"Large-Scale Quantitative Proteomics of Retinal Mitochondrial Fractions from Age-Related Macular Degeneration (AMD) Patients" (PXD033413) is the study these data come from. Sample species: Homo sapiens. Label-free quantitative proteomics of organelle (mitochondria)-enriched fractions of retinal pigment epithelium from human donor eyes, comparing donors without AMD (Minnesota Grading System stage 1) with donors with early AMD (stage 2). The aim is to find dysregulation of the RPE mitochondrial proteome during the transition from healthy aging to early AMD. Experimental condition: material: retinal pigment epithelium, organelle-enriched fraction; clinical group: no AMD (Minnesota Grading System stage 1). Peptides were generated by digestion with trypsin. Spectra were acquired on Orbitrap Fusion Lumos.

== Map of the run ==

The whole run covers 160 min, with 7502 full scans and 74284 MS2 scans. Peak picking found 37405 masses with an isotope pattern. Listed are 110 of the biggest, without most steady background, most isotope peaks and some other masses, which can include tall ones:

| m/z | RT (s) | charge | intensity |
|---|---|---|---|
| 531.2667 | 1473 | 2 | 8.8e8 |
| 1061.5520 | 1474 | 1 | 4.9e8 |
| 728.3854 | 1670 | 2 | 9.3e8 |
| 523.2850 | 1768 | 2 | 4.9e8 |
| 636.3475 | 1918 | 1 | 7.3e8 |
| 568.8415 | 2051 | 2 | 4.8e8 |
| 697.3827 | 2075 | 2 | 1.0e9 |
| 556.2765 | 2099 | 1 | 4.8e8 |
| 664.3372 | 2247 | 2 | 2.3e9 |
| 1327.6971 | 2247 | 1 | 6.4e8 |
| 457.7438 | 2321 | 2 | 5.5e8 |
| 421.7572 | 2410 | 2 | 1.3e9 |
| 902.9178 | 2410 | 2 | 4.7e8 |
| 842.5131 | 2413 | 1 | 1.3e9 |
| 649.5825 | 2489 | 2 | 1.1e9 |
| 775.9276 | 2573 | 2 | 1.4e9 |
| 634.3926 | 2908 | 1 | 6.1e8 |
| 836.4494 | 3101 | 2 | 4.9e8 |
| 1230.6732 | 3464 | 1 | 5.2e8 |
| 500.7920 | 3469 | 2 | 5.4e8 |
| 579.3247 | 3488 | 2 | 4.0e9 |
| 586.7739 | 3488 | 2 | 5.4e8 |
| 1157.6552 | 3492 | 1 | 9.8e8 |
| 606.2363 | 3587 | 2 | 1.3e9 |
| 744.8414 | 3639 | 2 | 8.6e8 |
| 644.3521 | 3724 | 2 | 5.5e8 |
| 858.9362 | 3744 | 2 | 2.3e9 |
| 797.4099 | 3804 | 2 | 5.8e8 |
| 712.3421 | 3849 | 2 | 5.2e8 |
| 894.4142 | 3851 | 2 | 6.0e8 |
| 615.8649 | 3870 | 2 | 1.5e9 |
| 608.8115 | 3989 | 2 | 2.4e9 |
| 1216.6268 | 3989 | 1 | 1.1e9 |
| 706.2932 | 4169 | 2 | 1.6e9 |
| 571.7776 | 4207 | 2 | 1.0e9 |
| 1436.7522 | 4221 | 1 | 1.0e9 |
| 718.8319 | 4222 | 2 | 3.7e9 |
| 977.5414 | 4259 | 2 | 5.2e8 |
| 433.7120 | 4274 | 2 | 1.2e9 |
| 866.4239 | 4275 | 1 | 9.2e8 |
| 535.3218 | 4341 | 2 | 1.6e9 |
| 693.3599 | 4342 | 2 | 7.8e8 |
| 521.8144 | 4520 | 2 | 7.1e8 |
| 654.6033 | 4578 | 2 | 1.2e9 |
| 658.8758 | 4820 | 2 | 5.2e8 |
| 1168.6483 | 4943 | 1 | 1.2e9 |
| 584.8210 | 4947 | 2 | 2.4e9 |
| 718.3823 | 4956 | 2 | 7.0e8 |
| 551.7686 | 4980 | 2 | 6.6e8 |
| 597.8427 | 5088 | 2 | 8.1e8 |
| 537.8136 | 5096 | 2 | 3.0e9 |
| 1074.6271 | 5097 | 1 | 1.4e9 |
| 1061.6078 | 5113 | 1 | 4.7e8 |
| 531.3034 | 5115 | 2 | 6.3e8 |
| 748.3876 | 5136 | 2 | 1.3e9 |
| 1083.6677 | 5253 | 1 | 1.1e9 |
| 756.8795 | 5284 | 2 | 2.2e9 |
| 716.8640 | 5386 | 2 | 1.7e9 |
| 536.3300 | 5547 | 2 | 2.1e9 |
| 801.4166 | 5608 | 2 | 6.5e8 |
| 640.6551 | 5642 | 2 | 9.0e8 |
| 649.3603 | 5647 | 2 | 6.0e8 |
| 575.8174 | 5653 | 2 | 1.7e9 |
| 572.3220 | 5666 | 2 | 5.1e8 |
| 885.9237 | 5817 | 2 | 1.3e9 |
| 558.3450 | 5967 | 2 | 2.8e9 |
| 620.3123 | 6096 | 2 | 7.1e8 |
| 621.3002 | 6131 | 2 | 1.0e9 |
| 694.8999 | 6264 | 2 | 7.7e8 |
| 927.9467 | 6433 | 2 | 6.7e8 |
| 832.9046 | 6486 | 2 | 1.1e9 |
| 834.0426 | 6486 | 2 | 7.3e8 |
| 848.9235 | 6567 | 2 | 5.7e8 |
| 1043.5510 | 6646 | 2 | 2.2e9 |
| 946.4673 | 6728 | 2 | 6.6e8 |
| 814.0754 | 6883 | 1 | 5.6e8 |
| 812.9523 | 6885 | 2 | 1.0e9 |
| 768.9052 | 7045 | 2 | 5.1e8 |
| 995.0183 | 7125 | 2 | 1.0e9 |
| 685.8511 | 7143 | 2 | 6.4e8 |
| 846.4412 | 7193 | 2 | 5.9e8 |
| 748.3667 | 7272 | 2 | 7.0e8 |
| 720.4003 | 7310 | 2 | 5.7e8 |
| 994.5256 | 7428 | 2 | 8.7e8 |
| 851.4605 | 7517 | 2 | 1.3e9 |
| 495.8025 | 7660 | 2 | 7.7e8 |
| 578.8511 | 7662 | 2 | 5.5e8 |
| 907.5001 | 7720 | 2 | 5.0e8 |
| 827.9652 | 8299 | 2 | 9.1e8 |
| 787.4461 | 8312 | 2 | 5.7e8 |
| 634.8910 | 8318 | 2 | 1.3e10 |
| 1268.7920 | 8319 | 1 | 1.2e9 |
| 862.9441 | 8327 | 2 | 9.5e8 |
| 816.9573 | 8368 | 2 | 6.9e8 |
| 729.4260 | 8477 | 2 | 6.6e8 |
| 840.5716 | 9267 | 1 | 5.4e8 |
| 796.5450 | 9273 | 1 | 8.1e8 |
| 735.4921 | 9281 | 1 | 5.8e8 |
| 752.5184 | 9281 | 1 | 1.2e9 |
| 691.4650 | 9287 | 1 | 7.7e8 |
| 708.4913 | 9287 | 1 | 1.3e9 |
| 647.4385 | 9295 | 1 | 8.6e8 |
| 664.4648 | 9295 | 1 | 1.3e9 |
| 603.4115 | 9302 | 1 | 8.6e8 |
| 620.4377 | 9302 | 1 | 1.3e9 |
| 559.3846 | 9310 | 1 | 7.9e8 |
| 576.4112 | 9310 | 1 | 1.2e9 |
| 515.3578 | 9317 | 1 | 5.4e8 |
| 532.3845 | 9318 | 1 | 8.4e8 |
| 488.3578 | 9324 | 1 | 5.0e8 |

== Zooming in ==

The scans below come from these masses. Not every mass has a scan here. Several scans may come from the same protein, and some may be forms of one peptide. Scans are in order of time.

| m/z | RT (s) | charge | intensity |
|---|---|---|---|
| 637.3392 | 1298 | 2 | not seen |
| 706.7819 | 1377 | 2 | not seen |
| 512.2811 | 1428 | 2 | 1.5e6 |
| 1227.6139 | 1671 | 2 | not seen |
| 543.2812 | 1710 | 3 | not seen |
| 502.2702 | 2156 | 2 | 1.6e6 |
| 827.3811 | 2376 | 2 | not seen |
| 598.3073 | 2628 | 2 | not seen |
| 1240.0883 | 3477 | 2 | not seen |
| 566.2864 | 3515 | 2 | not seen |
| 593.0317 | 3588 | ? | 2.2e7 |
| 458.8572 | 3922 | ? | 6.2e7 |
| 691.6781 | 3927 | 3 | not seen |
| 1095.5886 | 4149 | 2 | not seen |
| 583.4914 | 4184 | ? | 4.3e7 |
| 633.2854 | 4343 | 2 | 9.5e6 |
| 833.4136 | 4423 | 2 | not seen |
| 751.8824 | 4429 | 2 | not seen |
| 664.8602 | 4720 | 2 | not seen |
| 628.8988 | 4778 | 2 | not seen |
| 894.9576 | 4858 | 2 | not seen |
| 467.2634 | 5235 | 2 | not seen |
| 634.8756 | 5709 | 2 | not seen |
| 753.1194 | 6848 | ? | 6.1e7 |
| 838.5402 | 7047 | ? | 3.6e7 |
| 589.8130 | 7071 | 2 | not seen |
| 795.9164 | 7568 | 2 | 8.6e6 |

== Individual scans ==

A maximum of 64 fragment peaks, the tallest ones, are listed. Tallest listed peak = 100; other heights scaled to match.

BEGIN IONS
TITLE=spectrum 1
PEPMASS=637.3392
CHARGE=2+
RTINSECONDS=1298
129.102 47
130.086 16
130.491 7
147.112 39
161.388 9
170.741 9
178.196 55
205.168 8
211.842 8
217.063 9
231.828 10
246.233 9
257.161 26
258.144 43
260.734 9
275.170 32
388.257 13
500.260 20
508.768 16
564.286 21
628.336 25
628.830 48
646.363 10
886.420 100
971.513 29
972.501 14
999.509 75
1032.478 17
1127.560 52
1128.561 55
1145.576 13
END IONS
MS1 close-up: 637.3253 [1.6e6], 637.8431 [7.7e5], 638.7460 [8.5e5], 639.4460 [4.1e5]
First choice: IKDRDEEIQK - 0.99
Fragment matches:
129.102 y1-H2O+
130.086 y1-NH3+
147.112 y1+
257.161 y2-H2O+
258.144 y2-NH3+
275.170 y2+
388.257 y3+
500.260 b8++
564.286 b9++
628.336 b5+
628.830 precursor-NH3++
886.420 b7+
971.513 a8+
999.509 b8+
1032.478 y8+
1127.560 b9+
1128.561 b9+ iso1

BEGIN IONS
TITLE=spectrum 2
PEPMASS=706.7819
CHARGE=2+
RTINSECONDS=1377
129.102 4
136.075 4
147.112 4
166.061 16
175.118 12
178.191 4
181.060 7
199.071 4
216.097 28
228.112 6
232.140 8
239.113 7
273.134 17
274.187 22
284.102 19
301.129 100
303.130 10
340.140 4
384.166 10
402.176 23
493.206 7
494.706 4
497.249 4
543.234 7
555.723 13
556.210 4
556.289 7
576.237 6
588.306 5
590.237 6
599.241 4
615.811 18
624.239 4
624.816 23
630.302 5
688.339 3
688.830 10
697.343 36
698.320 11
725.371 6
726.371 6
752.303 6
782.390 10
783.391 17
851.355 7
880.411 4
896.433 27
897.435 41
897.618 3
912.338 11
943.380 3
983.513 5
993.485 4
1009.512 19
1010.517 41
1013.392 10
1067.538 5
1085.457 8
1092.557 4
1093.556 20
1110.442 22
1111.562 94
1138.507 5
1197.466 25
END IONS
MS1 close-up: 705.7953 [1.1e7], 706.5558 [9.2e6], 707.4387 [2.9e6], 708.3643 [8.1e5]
First choice: SQSPTC(+57.02)QMC(+57.02)GEK - 0.99
Fragment matches:
129.102 y1-H2O+
147.112 y1+
199.071 b2-NH3+
216.097 b2+
303.130 b3+
493.206 y4+
555.723 y9++
590.237 y10-H2O++
599.241 y10++
624.239 y5+
752.303 y6+
912.338 y7+
1013.392 y8+
1110.442 y9+
1197.466 y10+
Probably co-isolated: YHTINGHNAEVR, charge 2, m/z 705.85; its peaks: y1+ 175.118, y2+ 274.187, b2+ 301.129, b3+ 402.176, y5+ 588.306, y6+ 725.371, y7+ 782.390, y8+ 896.433, y9+ 1009.512

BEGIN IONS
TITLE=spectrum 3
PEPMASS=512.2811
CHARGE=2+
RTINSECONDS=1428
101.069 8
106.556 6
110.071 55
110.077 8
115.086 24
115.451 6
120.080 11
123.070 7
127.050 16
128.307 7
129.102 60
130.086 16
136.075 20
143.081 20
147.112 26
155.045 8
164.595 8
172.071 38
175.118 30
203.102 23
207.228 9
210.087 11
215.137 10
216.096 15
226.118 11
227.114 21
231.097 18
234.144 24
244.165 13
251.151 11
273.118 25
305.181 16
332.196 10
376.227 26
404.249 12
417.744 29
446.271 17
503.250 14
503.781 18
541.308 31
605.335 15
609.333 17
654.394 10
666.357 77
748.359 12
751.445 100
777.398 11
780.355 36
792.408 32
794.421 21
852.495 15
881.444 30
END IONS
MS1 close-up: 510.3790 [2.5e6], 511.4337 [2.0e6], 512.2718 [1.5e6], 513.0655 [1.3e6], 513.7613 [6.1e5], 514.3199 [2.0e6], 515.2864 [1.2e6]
First choice: GNTPLHVASK - 0.99
Fragment matches:
110.071 Imm-H
129.102 y1-H2O+
130.086 y1-NH3+
147.112 y1+
155.045 b2-NH3+
172.071 b2+
234.144 y2+
273.118 b3+
305.181 y3+
376.227 y7++
404.249 y4+
417.744 y8-H2O++
541.308 y5+
605.335 int PLHVAS
654.394 y6+
751.445 y7+
852.495 y8+

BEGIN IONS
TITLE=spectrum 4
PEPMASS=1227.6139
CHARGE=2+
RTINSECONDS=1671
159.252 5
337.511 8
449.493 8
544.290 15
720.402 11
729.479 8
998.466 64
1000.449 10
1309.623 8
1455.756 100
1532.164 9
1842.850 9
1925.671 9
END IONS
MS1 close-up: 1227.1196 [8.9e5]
First choice: no confident match

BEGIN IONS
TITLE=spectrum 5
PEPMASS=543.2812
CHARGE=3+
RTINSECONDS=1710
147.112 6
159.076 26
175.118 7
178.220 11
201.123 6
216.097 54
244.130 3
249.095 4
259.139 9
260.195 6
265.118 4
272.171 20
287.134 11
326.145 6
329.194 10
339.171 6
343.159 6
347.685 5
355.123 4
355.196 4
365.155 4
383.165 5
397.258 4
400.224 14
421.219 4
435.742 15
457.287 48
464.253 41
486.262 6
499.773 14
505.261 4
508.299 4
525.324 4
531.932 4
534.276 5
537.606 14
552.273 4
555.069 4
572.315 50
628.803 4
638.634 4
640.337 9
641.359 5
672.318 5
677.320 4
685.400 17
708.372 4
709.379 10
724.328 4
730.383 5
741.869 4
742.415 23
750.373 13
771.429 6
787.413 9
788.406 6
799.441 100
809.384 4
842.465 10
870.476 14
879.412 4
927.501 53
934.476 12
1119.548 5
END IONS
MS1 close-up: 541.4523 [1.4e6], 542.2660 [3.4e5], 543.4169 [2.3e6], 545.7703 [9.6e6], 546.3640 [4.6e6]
First choice: KGVSHGQFFDQHLK - 0.99
Fragment matches:
147.112 y1+
260.195 y2+
339.171 b7-NH3++
347.685 b7++
355.196 b4-NH3+
397.258 y3+
421.219 b8++
525.324 y4+
537.606 precursor-NH3+++
552.273 b10++
628.803 y10++
640.337 y5+
672.318 y11++
741.869 y13-NH3++
750.373 y13++
787.413 y6+
934.476 y7+
1119.548 y9+

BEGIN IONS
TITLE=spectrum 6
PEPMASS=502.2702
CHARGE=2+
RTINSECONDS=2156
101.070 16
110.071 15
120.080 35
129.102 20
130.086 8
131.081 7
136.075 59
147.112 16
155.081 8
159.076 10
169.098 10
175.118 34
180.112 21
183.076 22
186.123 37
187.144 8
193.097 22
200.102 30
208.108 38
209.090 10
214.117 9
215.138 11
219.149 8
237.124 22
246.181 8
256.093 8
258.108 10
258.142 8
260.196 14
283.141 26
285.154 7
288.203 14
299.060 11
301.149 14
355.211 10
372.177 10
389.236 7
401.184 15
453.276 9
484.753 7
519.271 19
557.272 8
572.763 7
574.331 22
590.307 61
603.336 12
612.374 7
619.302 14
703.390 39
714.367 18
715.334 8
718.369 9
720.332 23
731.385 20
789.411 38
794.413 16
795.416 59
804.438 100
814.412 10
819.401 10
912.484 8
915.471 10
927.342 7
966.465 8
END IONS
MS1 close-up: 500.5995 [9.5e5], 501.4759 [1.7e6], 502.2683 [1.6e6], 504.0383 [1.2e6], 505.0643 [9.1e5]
First choice: AQTLAMNVR - 0.99
Fragment matches:
101.070 Imm-Q
175.118 y1+
183.076 b2-NH3+
200.102 b2+
283.141 b3-H2O+
301.149 b3+
519.271 y4+
590.307 y5+
703.390 y6+
804.438 y7+
915.471 y8-NH3+

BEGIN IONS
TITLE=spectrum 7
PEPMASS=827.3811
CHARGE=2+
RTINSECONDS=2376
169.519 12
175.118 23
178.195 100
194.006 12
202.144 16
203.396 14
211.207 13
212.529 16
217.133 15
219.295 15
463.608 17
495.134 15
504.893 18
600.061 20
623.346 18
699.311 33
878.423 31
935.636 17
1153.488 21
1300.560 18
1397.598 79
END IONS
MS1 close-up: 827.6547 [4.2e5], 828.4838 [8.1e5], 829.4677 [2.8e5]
First choice: KQPFC(+57.02)DGSHFFQR - 0.90
Fragment matches:
175.118 y1+
699.311 y11++
878.423 y7+
1153.488 y9+
1300.560 y10+
1397.598 y11+

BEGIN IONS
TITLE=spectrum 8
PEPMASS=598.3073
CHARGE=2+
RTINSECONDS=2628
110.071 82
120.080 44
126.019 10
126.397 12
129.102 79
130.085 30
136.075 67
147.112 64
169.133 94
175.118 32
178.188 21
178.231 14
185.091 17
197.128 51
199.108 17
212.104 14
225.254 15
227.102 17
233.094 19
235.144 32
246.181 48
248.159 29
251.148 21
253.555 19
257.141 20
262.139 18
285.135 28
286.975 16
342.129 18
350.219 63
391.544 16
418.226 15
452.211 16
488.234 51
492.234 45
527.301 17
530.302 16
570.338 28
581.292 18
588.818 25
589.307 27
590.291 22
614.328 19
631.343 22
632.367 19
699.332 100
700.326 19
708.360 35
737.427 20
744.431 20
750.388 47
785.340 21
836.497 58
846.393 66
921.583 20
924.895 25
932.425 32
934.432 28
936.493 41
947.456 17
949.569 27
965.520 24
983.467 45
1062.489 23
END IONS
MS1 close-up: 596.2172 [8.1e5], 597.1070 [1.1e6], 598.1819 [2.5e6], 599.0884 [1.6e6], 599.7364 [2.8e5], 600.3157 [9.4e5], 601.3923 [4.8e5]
First choice: VLHFPNPEDK - 0.99
Fragment matches:
110.071 Imm-H
120.080 Imm-F
129.102 y1-H2O+
130.085 y1-NH3+
147.112 y1+
262.139 y2+
342.129 int PED
350.219 b3+
488.234 y4+
492.234 y8++
589.307 precursor-H2O++
699.332 y6+
846.393 y7+
983.467 y8+

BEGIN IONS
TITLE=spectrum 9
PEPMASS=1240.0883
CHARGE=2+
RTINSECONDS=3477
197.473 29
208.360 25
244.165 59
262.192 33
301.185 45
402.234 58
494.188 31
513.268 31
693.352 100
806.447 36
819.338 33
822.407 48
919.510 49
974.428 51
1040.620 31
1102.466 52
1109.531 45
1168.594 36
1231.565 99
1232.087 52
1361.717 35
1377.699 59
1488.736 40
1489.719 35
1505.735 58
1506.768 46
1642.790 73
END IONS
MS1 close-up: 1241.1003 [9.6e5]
First choice: NTDYTELHQQNTDLIYQTGPK - 0.99
Fragment matches:
244.165 y2+
301.185 y3+
402.234 y4+
494.188 b4+
513.268 y5-NH3+
693.352 y6+
806.447 y7+
819.338 b7-H2O+
919.510 y8+
974.428 b8+
1102.466 b9+
1231.565 precursor-NH3++
1377.699 y12+
1488.736 y13-NH3+
1505.735 y13+
1642.790 y14+

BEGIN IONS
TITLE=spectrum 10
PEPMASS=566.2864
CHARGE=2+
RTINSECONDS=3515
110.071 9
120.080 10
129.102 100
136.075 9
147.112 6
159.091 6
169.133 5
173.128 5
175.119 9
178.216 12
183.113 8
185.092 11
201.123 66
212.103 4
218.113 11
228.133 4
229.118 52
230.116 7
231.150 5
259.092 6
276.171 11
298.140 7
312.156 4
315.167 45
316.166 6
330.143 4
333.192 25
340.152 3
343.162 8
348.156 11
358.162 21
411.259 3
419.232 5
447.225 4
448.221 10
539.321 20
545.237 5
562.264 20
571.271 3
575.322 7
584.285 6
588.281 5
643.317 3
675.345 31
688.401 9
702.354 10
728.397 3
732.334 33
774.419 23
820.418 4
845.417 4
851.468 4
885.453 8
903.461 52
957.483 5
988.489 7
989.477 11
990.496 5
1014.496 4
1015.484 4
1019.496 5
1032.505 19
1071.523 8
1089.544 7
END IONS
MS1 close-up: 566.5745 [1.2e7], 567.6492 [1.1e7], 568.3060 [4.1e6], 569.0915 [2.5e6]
First choice: VEEVLNDWK - 0.99
Fragment matches:
129.102 y1-H2O+
147.112 y1+
159.091 Imm-W
201.123 a2+
228.133 int LN
229.118 b2+
259.092 int EE
316.166 y2-NH3+
333.192 y2+
340.152 b3-H2O+
343.162 int LND
358.162 b3+
448.221 y3+
545.237 y4-NH3+
562.264 y4+
675.345 y5+
774.419 y6+
885.453 y7-H2O+
903.461 y7+
1014.496 y8-H2O+
1015.484 y8-NH3+
1032.505 y8+

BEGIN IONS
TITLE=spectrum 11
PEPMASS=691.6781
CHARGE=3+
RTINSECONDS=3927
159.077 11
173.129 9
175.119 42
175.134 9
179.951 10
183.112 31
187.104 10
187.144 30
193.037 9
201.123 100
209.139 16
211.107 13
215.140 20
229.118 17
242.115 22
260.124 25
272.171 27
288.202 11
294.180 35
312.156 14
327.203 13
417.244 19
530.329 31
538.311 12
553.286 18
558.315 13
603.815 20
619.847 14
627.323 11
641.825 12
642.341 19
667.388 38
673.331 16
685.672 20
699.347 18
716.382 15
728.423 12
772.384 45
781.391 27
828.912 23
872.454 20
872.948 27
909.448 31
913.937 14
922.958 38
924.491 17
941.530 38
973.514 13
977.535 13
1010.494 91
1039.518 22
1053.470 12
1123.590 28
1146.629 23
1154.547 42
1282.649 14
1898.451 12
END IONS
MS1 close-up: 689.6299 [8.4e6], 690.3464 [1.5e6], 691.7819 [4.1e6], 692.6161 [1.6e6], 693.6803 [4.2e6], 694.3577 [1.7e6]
First choice: EVTSLFNKDDEQHLLER - 0.99
Fragment matches:
175.119 y1+
201.123 a2+
211.107 b2-H2O+
229.118 b2+
312.156 b3-H2O+
417.244 y3+
530.329 y4+
641.825 y10++
667.388 y5+
685.672 precursor-H2O+++
772.384 y12++
828.912 b14++
872.454 y14++
872.948 y14++ iso1
913.937 y15-H2O++
922.958 y15++
924.491 y7+
1039.518 y8+
1154.547 y9+
1282.649 y10+

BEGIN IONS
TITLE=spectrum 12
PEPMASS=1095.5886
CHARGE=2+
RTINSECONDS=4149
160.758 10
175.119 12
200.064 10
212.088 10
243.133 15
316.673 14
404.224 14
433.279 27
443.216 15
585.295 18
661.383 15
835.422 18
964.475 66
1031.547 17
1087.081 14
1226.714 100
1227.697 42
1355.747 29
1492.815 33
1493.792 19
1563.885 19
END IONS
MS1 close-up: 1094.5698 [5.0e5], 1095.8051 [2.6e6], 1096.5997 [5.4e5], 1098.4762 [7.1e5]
First choice: LEAELAAHEPAIQGVLDTGKK - 0.90
Fragment matches:
243.133 b2+
433.279 y4+
443.216 b4+
661.383 y6+
835.422 b8+
964.475 b9+
1087.081 precursor-NH3++
1226.714 y12+
1355.747 y13+
1492.815 y14+

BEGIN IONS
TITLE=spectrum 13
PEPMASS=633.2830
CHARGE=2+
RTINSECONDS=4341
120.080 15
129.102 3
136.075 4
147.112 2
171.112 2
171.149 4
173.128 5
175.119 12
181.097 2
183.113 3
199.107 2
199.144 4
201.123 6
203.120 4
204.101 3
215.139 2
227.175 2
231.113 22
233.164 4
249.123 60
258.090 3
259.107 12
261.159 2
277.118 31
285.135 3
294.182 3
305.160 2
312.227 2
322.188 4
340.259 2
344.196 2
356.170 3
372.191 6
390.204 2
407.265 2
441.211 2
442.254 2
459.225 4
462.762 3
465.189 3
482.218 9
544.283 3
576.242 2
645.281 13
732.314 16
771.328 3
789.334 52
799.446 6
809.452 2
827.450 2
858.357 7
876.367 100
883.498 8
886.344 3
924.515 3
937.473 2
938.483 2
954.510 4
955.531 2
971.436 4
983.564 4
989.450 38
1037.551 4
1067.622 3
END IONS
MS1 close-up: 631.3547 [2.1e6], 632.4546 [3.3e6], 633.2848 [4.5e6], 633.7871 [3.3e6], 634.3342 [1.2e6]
First choice: EFLSGSYC(+57.02)FR - 0.99
Fragment matches:
120.080 Imm-F
136.075 Imm-Y
173.128 int LS-CO
175.119 y1+
183.113 int LS-H2O
201.123 int LS
233.164 int FL-CO
249.123 a2+
259.107 b2-H2O+
261.159 int FL
277.118 b2+
305.160 y2-NH3+
322.188 y2+
372.191 b3-H2O+
390.204 b3+
459.225 b4-H2O+
465.189 y3-NH3+
482.218 y3+
645.281 y4+
732.314 y5+
771.328 y6-H2O+
789.334 y6+
858.357 y7-H2O+
876.367 y7+
971.436 y8-H2O+
989.450 y8+

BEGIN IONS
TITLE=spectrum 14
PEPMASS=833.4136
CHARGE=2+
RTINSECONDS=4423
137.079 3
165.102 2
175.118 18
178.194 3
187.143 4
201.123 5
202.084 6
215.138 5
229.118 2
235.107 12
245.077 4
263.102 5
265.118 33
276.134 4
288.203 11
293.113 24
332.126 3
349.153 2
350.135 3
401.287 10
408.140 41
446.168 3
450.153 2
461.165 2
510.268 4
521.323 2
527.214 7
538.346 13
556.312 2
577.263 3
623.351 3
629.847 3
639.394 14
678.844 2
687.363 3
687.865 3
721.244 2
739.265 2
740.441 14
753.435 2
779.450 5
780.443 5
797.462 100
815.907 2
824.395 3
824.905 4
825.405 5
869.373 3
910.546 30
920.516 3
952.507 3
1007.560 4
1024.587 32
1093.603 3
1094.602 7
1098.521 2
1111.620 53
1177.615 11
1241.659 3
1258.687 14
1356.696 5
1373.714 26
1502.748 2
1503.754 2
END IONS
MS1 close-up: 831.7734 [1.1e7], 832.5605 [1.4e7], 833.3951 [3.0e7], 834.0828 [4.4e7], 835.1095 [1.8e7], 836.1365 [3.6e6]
First choice: YEDFSNLGTTHLLR - 0.99
Fragment matches:
175.118 y1+
202.084 int SN
235.107 int FS
245.077 int ED
263.102 int DF
265.118 a2+
288.203 y2+
293.113 b2+
332.126 int DFS-H2O
349.153 int FSN
350.135 int DFS
401.287 y3+
408.140 b3+
521.323 y4-NH3+
538.346 y4+
556.312 y10++
629.847 y11++
639.394 y5+
678.844 y12-NH3++
687.363 y12++
687.865 y12++ iso1
740.441 y6+
779.450 y7-H2O+
797.462 y7+
824.905 precursor-NH3++
825.405 precursor-NH3++ iso1
869.373 b7+
910.546 y8+
1007.560 y9-NH3+
1024.587 y9+
1093.603 y10-H2O+
1094.602 y10-NH3+
1111.620 y10+
1241.659 y11-NH3+
1258.687 y11+
1356.696 y12-NH3+
1373.714 y12+
1502.748 y13+
1503.754 y13+ iso1

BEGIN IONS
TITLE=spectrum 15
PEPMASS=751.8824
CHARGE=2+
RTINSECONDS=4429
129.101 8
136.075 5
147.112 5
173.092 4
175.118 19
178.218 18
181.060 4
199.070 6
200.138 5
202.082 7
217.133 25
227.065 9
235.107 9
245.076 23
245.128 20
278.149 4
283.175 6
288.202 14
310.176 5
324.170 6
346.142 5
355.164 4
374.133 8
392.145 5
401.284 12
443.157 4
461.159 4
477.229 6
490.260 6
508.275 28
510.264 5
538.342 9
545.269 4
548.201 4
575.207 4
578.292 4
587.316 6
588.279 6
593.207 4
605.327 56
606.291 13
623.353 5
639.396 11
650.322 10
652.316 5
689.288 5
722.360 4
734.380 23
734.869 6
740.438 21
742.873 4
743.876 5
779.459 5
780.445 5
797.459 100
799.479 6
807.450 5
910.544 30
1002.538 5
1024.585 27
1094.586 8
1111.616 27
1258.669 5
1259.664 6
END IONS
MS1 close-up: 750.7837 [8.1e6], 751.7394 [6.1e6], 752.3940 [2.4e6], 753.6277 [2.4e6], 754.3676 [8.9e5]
Relative to scan 14, the neutral mass is about 163.06 Da lighter. Shared peaks include scan 14's y3+, y4+, y5+, y6+, y7+, y8+, y9+ and y10+. Moved by the same mass: that scan's b3+ to 245.076 (b2+ here).
First choice: EDFSNLGTTHLLR - 0.99
Fragment matches:
175.118 y1+
202.082 int SN
227.065 b2-H2O+
235.107 int FS
245.076 b2+
288.202 y2+
374.133 b3-H2O+
392.145 b3+
401.284 y3+
538.342 y4+
575.207 b5-H2O+
639.396 y5+
740.438 y6+
742.873 precursor-H2O++
797.459 y7+
910.544 y8+
1024.585 y9+
1094.586 y10-NH3+
1111.616 y10+

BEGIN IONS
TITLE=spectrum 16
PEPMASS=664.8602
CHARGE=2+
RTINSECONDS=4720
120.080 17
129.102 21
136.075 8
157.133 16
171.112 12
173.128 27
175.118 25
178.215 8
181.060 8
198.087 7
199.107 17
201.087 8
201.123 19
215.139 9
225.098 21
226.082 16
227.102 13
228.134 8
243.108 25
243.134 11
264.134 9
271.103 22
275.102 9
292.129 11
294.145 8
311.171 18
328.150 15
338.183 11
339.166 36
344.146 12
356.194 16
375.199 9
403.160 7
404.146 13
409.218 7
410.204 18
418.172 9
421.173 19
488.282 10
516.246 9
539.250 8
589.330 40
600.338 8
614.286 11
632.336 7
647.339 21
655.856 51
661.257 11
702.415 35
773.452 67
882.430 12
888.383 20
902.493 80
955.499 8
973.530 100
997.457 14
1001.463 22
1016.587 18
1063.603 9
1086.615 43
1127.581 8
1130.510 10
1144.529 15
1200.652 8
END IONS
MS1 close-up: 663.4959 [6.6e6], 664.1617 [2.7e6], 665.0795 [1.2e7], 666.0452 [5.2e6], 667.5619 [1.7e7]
First choice: QNLAEAITLAER - 0.99
Fragment matches:
175.118 y1+
201.087 int AE
215.139 int IT
225.098 b2-H2O+
226.082 b2-NH3+
228.134 int NL
243.108 b2+
338.183 b3-H2O+
339.166 b3-NH3+
356.194 b3+
375.199 y3+
409.218 b4-H2O+
410.204 b4-NH3+
488.282 y4+
539.250 b5-NH3+
589.330 y5+
655.856 precursor-H2O++
702.415 y6+
773.452 y7+
902.493 y8+
973.530 y9+
1086.615 y10+
1200.652 y11+

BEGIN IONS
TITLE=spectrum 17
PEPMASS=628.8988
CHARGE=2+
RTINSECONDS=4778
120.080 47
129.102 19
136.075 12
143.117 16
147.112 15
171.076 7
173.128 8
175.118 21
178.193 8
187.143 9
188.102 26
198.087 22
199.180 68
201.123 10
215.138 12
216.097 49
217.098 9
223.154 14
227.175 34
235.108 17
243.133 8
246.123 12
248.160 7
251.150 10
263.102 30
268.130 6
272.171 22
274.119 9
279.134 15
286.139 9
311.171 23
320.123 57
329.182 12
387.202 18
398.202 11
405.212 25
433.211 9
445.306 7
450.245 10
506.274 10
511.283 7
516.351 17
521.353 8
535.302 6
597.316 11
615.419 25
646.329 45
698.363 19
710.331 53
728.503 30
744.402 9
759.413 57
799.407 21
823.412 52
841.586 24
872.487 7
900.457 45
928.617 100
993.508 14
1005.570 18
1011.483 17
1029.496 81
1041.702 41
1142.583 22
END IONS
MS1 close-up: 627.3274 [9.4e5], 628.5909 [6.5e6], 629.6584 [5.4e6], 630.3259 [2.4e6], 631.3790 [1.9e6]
First choice: NTISLLVAGLKK - 0.99
Fragment matches:
129.102 y1-H2O+
147.112 y1+
188.102 a2+
198.087 b2-H2O+
216.097 b2+
311.171 b3-H2O+
329.182 b3+
398.202 b4-H2O+
511.283 b5-H2O+
516.351 y5+
521.353 y10++
615.419 y6+
728.503 y7+
841.586 y8+
928.617 y9+
1041.702 y10+
Probably co-isolated: ILETTTFFQR, charge 2, m/z 628.34; its peaks: y1+ 175.118, b2+ 227.175, y3+ 450.245, y4+ 597.316, y5+ 698.363, y6+ 799.407, y7+ 900.457, y8+ 1029.496, y9+ 1142.583

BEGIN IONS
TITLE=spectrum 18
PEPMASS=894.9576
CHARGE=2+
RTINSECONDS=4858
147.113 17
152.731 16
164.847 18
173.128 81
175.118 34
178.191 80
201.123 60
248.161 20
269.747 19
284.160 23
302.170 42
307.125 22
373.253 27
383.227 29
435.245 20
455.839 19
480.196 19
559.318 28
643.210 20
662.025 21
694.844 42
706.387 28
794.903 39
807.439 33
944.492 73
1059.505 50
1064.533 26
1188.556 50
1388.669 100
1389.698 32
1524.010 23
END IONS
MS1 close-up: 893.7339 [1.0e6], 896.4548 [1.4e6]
First choice: TVTVSLEDHTFADVVR - 0.99
Fragment matches:
173.128 a2+
175.118 y1+
201.123 b2+
284.160 b3-H2O+
302.170 b3+
373.253 y3+
383.227 b4-H2O+
559.318 y5+
694.844 y12++
706.387 y6+
794.903 y14++
807.439 y7+
944.492 y8+
1059.505 y9+
1188.556 y10+
1388.669 y12+

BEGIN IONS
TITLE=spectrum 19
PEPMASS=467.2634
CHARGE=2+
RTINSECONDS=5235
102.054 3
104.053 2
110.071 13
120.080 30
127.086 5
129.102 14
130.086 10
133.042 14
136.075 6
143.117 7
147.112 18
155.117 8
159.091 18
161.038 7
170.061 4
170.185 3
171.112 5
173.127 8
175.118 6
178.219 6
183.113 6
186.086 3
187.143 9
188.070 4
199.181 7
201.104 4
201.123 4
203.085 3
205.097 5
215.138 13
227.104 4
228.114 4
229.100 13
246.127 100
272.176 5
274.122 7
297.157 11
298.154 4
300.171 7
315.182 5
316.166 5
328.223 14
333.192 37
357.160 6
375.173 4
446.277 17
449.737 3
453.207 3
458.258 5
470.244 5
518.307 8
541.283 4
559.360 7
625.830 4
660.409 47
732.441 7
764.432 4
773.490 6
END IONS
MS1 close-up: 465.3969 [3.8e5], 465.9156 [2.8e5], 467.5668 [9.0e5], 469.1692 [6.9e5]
First choice: C(+57.02)ITLLWK - 0.99
Fragment matches:
129.102 y1-H2O+
130.086 y1-NH3+
133.042 a1+
147.112 y1+
159.091 Imm-W
187.143 int IT-CO
215.138 int IT
246.127 a2+
272.176 int LW-CO
274.122 b2+
300.171 int LW
315.182 y2-H2O+
316.166 y2-NH3+
328.223 int ITL
333.192 y2+
357.160 b3-H2O+
375.173 b3+
446.277 y3+
458.258 precursor-H2O++
470.244 b4-H2O+
559.360 y4+
660.409 y5+
773.490 y6+

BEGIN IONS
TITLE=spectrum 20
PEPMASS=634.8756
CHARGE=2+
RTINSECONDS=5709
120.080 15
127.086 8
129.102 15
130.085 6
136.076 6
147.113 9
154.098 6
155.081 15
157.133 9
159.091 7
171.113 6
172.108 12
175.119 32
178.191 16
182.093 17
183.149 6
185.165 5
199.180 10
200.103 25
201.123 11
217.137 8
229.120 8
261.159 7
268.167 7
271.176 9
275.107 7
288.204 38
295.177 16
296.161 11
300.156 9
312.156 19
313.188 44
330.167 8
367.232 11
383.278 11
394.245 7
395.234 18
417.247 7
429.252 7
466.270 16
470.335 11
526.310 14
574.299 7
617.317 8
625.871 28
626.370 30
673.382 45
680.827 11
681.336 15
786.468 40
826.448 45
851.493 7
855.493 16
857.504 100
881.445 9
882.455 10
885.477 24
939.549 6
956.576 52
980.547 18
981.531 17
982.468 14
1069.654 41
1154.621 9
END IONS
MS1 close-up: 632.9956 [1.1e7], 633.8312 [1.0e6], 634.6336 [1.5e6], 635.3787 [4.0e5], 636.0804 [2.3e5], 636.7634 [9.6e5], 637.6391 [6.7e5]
First choice: QALVAIFTHLR - 0.99
Fragment matches:
120.080 Imm-F
171.113 int VA
172.108 a2+
175.119 y1+
182.093 b2-H2O+
200.103 b2+
261.159 int IF
271.176 y2-NH3+
288.204 y2+
295.177 b3-H2O+
296.161 b3-NH3+
313.188 b3+
394.245 b4-H2O+
395.234 b4-NH3+
429.252 y7++
466.270 b5-NH3+
526.310 y4+
625.871 precursor-H2O++
626.370 precursor-NH3++
673.382 y5+
786.468 y6+
857.504 y7+
939.549 y8-NH3+
956.576 y8+
1069.654 y9+

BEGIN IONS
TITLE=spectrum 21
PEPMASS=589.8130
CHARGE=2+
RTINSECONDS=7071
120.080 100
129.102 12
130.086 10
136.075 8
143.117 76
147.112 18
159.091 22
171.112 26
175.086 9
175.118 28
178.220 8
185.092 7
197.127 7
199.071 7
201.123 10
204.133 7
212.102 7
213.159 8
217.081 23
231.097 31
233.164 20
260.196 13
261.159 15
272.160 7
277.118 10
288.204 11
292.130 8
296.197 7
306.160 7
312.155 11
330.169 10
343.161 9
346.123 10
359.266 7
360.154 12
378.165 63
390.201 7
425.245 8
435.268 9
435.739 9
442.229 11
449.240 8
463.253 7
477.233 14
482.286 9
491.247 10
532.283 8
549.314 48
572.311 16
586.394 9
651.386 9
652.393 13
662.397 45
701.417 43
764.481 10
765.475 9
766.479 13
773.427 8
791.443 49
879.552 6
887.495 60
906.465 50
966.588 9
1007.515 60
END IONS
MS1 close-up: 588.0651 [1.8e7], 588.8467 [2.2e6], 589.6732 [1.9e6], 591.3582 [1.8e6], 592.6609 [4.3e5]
First choice: SGFWDNLVLK - 0.99
Fragment matches:
120.080 Imm-F
129.102 y1-H2O+
130.086 y1-NH3+
147.112 y1+
159.091 Imm-W
260.196 y2+
292.130 b3+
343.161 int DNL
359.266 y3+
435.739 y7-NH3++
442.229 int DNLV
586.394 y5+
701.417 y6+
887.495 y7+

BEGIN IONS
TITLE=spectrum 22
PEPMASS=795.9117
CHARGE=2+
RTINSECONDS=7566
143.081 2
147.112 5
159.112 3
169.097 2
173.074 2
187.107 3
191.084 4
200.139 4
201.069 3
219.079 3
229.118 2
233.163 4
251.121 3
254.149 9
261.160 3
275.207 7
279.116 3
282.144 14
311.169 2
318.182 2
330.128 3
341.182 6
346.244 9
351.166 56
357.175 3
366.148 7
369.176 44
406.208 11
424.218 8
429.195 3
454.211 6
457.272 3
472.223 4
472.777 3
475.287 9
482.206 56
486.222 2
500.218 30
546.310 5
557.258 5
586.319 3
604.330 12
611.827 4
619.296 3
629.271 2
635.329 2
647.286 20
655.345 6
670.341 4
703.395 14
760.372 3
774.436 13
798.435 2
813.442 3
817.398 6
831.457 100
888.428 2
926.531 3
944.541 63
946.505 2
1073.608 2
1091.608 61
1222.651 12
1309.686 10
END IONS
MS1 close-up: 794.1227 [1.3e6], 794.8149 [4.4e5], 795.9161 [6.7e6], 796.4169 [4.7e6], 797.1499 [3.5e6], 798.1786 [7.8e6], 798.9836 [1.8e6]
First choice: (-17.03)-QAVSMFLGAVEEAKK - 0.99
Fragment matches:
147.112 y1+
159.112 int VS-CO
169.097 int VS-H2O
187.107 int VS
191.084 int SM-CO
200.139 int AK
201.069 int SM-H2O
219.079 int SM
229.118 int VE
233.163 int FL-CO
251.121 int MF-CO
254.149 a3+
261.160 int FL
275.207 y2+
279.116 int MF
282.144 b3+
318.182 int FLG
330.128 int EEA
341.182 a4+
346.244 y3+
351.166 b4-H2O+
357.175 int GAVE
366.148 int SMF
369.176 b4+
429.195 int AVEE
457.272 y4-H2O+
472.223 a5+
472.777 y9++
475.287 y4+
482.206 b5-H2O+
500.218 b5+
546.310 y10++
586.319 y5-H2O+
604.330 y5+
611.827 y11++
629.271 b6-H2O+
647.286 b6+
655.345 y12++
703.395 y6+
760.372 b7+
774.436 y7+
813.442 y8-H2O+
817.398 b8+
831.457 y8+
888.428 b9+
926.531 y9-H2O+
944.541 y9+
1073.608 y10-H2O+
1091.608 y10+
1222.651 y11+
1309.686 y12+

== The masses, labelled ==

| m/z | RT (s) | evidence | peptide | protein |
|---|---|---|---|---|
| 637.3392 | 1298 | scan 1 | IKDRDEEIQK | GOLGA5 |
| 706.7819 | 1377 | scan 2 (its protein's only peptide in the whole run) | SQSPTC(+57.02)QMC(+57.02)GEK | TSPAN31 (rests on one peptide) |
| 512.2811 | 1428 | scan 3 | GNTPLHVASK | GIT2 |
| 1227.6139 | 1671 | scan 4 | unlabelled | - |
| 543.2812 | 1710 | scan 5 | KGVSHGQFFDQHLK | MGAT1 |
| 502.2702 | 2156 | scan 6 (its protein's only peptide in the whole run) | AQTLAMNVR | MICA (rests on one peptide) |
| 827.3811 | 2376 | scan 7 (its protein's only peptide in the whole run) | KQPFC(+57.02)DGSHFFQR | CISD3 (rests on one peptide) |
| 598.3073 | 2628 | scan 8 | VLHFPNPEDK | RAB3GAP1 |
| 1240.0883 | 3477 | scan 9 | NTDYTELHQQNTDLIYQTGPK | GOLGA5 |
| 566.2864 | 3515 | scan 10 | VEEVLNDWK | RAB3GAP1 |
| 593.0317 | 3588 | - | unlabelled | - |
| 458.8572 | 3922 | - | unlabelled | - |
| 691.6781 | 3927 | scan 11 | EVTSLFNKDDEQHLLER | TDRP |
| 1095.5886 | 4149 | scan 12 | LEAELAAHEPAIQGVLDTGKK | SPTAN1 |
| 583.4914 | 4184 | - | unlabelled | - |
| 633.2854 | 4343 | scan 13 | EFLSGSYC(+57.02)FR | ERLEC1 |
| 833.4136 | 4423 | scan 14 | YEDFSNLGTTHLLR | UQCRC2 |
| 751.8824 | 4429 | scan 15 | EDFSNLGTTHLLR | UQCRC2 |
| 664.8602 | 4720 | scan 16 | QNLAEAITLAER | GOLGA5 |
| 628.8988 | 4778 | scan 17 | NTISLLVAGLKK | DYNC1H1 |
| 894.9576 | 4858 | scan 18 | TVTVSLEDHTFADVVR | POMGNT2 |
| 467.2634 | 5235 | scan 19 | C(+57.02)ITLLWK | VLDLR |
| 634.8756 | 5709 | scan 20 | QALVAIFTHLR | DYNC1H1 |
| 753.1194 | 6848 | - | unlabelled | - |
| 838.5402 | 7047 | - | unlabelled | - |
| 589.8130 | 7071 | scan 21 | SGFWDNLVLK | TDRP |
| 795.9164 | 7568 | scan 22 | (-17.03)-QAVSMFLGAVEEAKK | ALDH7A1 |

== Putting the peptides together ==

- Scans 1, 9 and 16: 3 peptides of Golgin subfamily A member 5 (GOLGA5, Q8TBA6). These scans cover residues 39-59, 387-398 and 560-569 of its 731 residues.
- Scans 8 and 10: 2 peptides of Rab3 GTPase-activating protein catalytic subunit (RAB3GAP1, Q15042). These scans cover residues 30-38 and 818-827 of its 981 residues.
- Scans 11 and 21: 2 peptides of Testis development-related protein (TDRP, Q86YL5). These scans cover residues 47-63 and 86-95 of its 185 residues.
- Scans 14 and 15: 2 peptides of Cytochrome b-c1 complex subunit 2, mitochondrial (UQCRC2, P22695). These scans cover residues 71-84 of its 453 residues.
- Scans 17 and 20: 2 peptides of Cytoplasmic dynein 1 heavy chain 1 (DYNC1H1, Q14204). These scans cover residues 355-365 and 799-810 of its 4646 residues.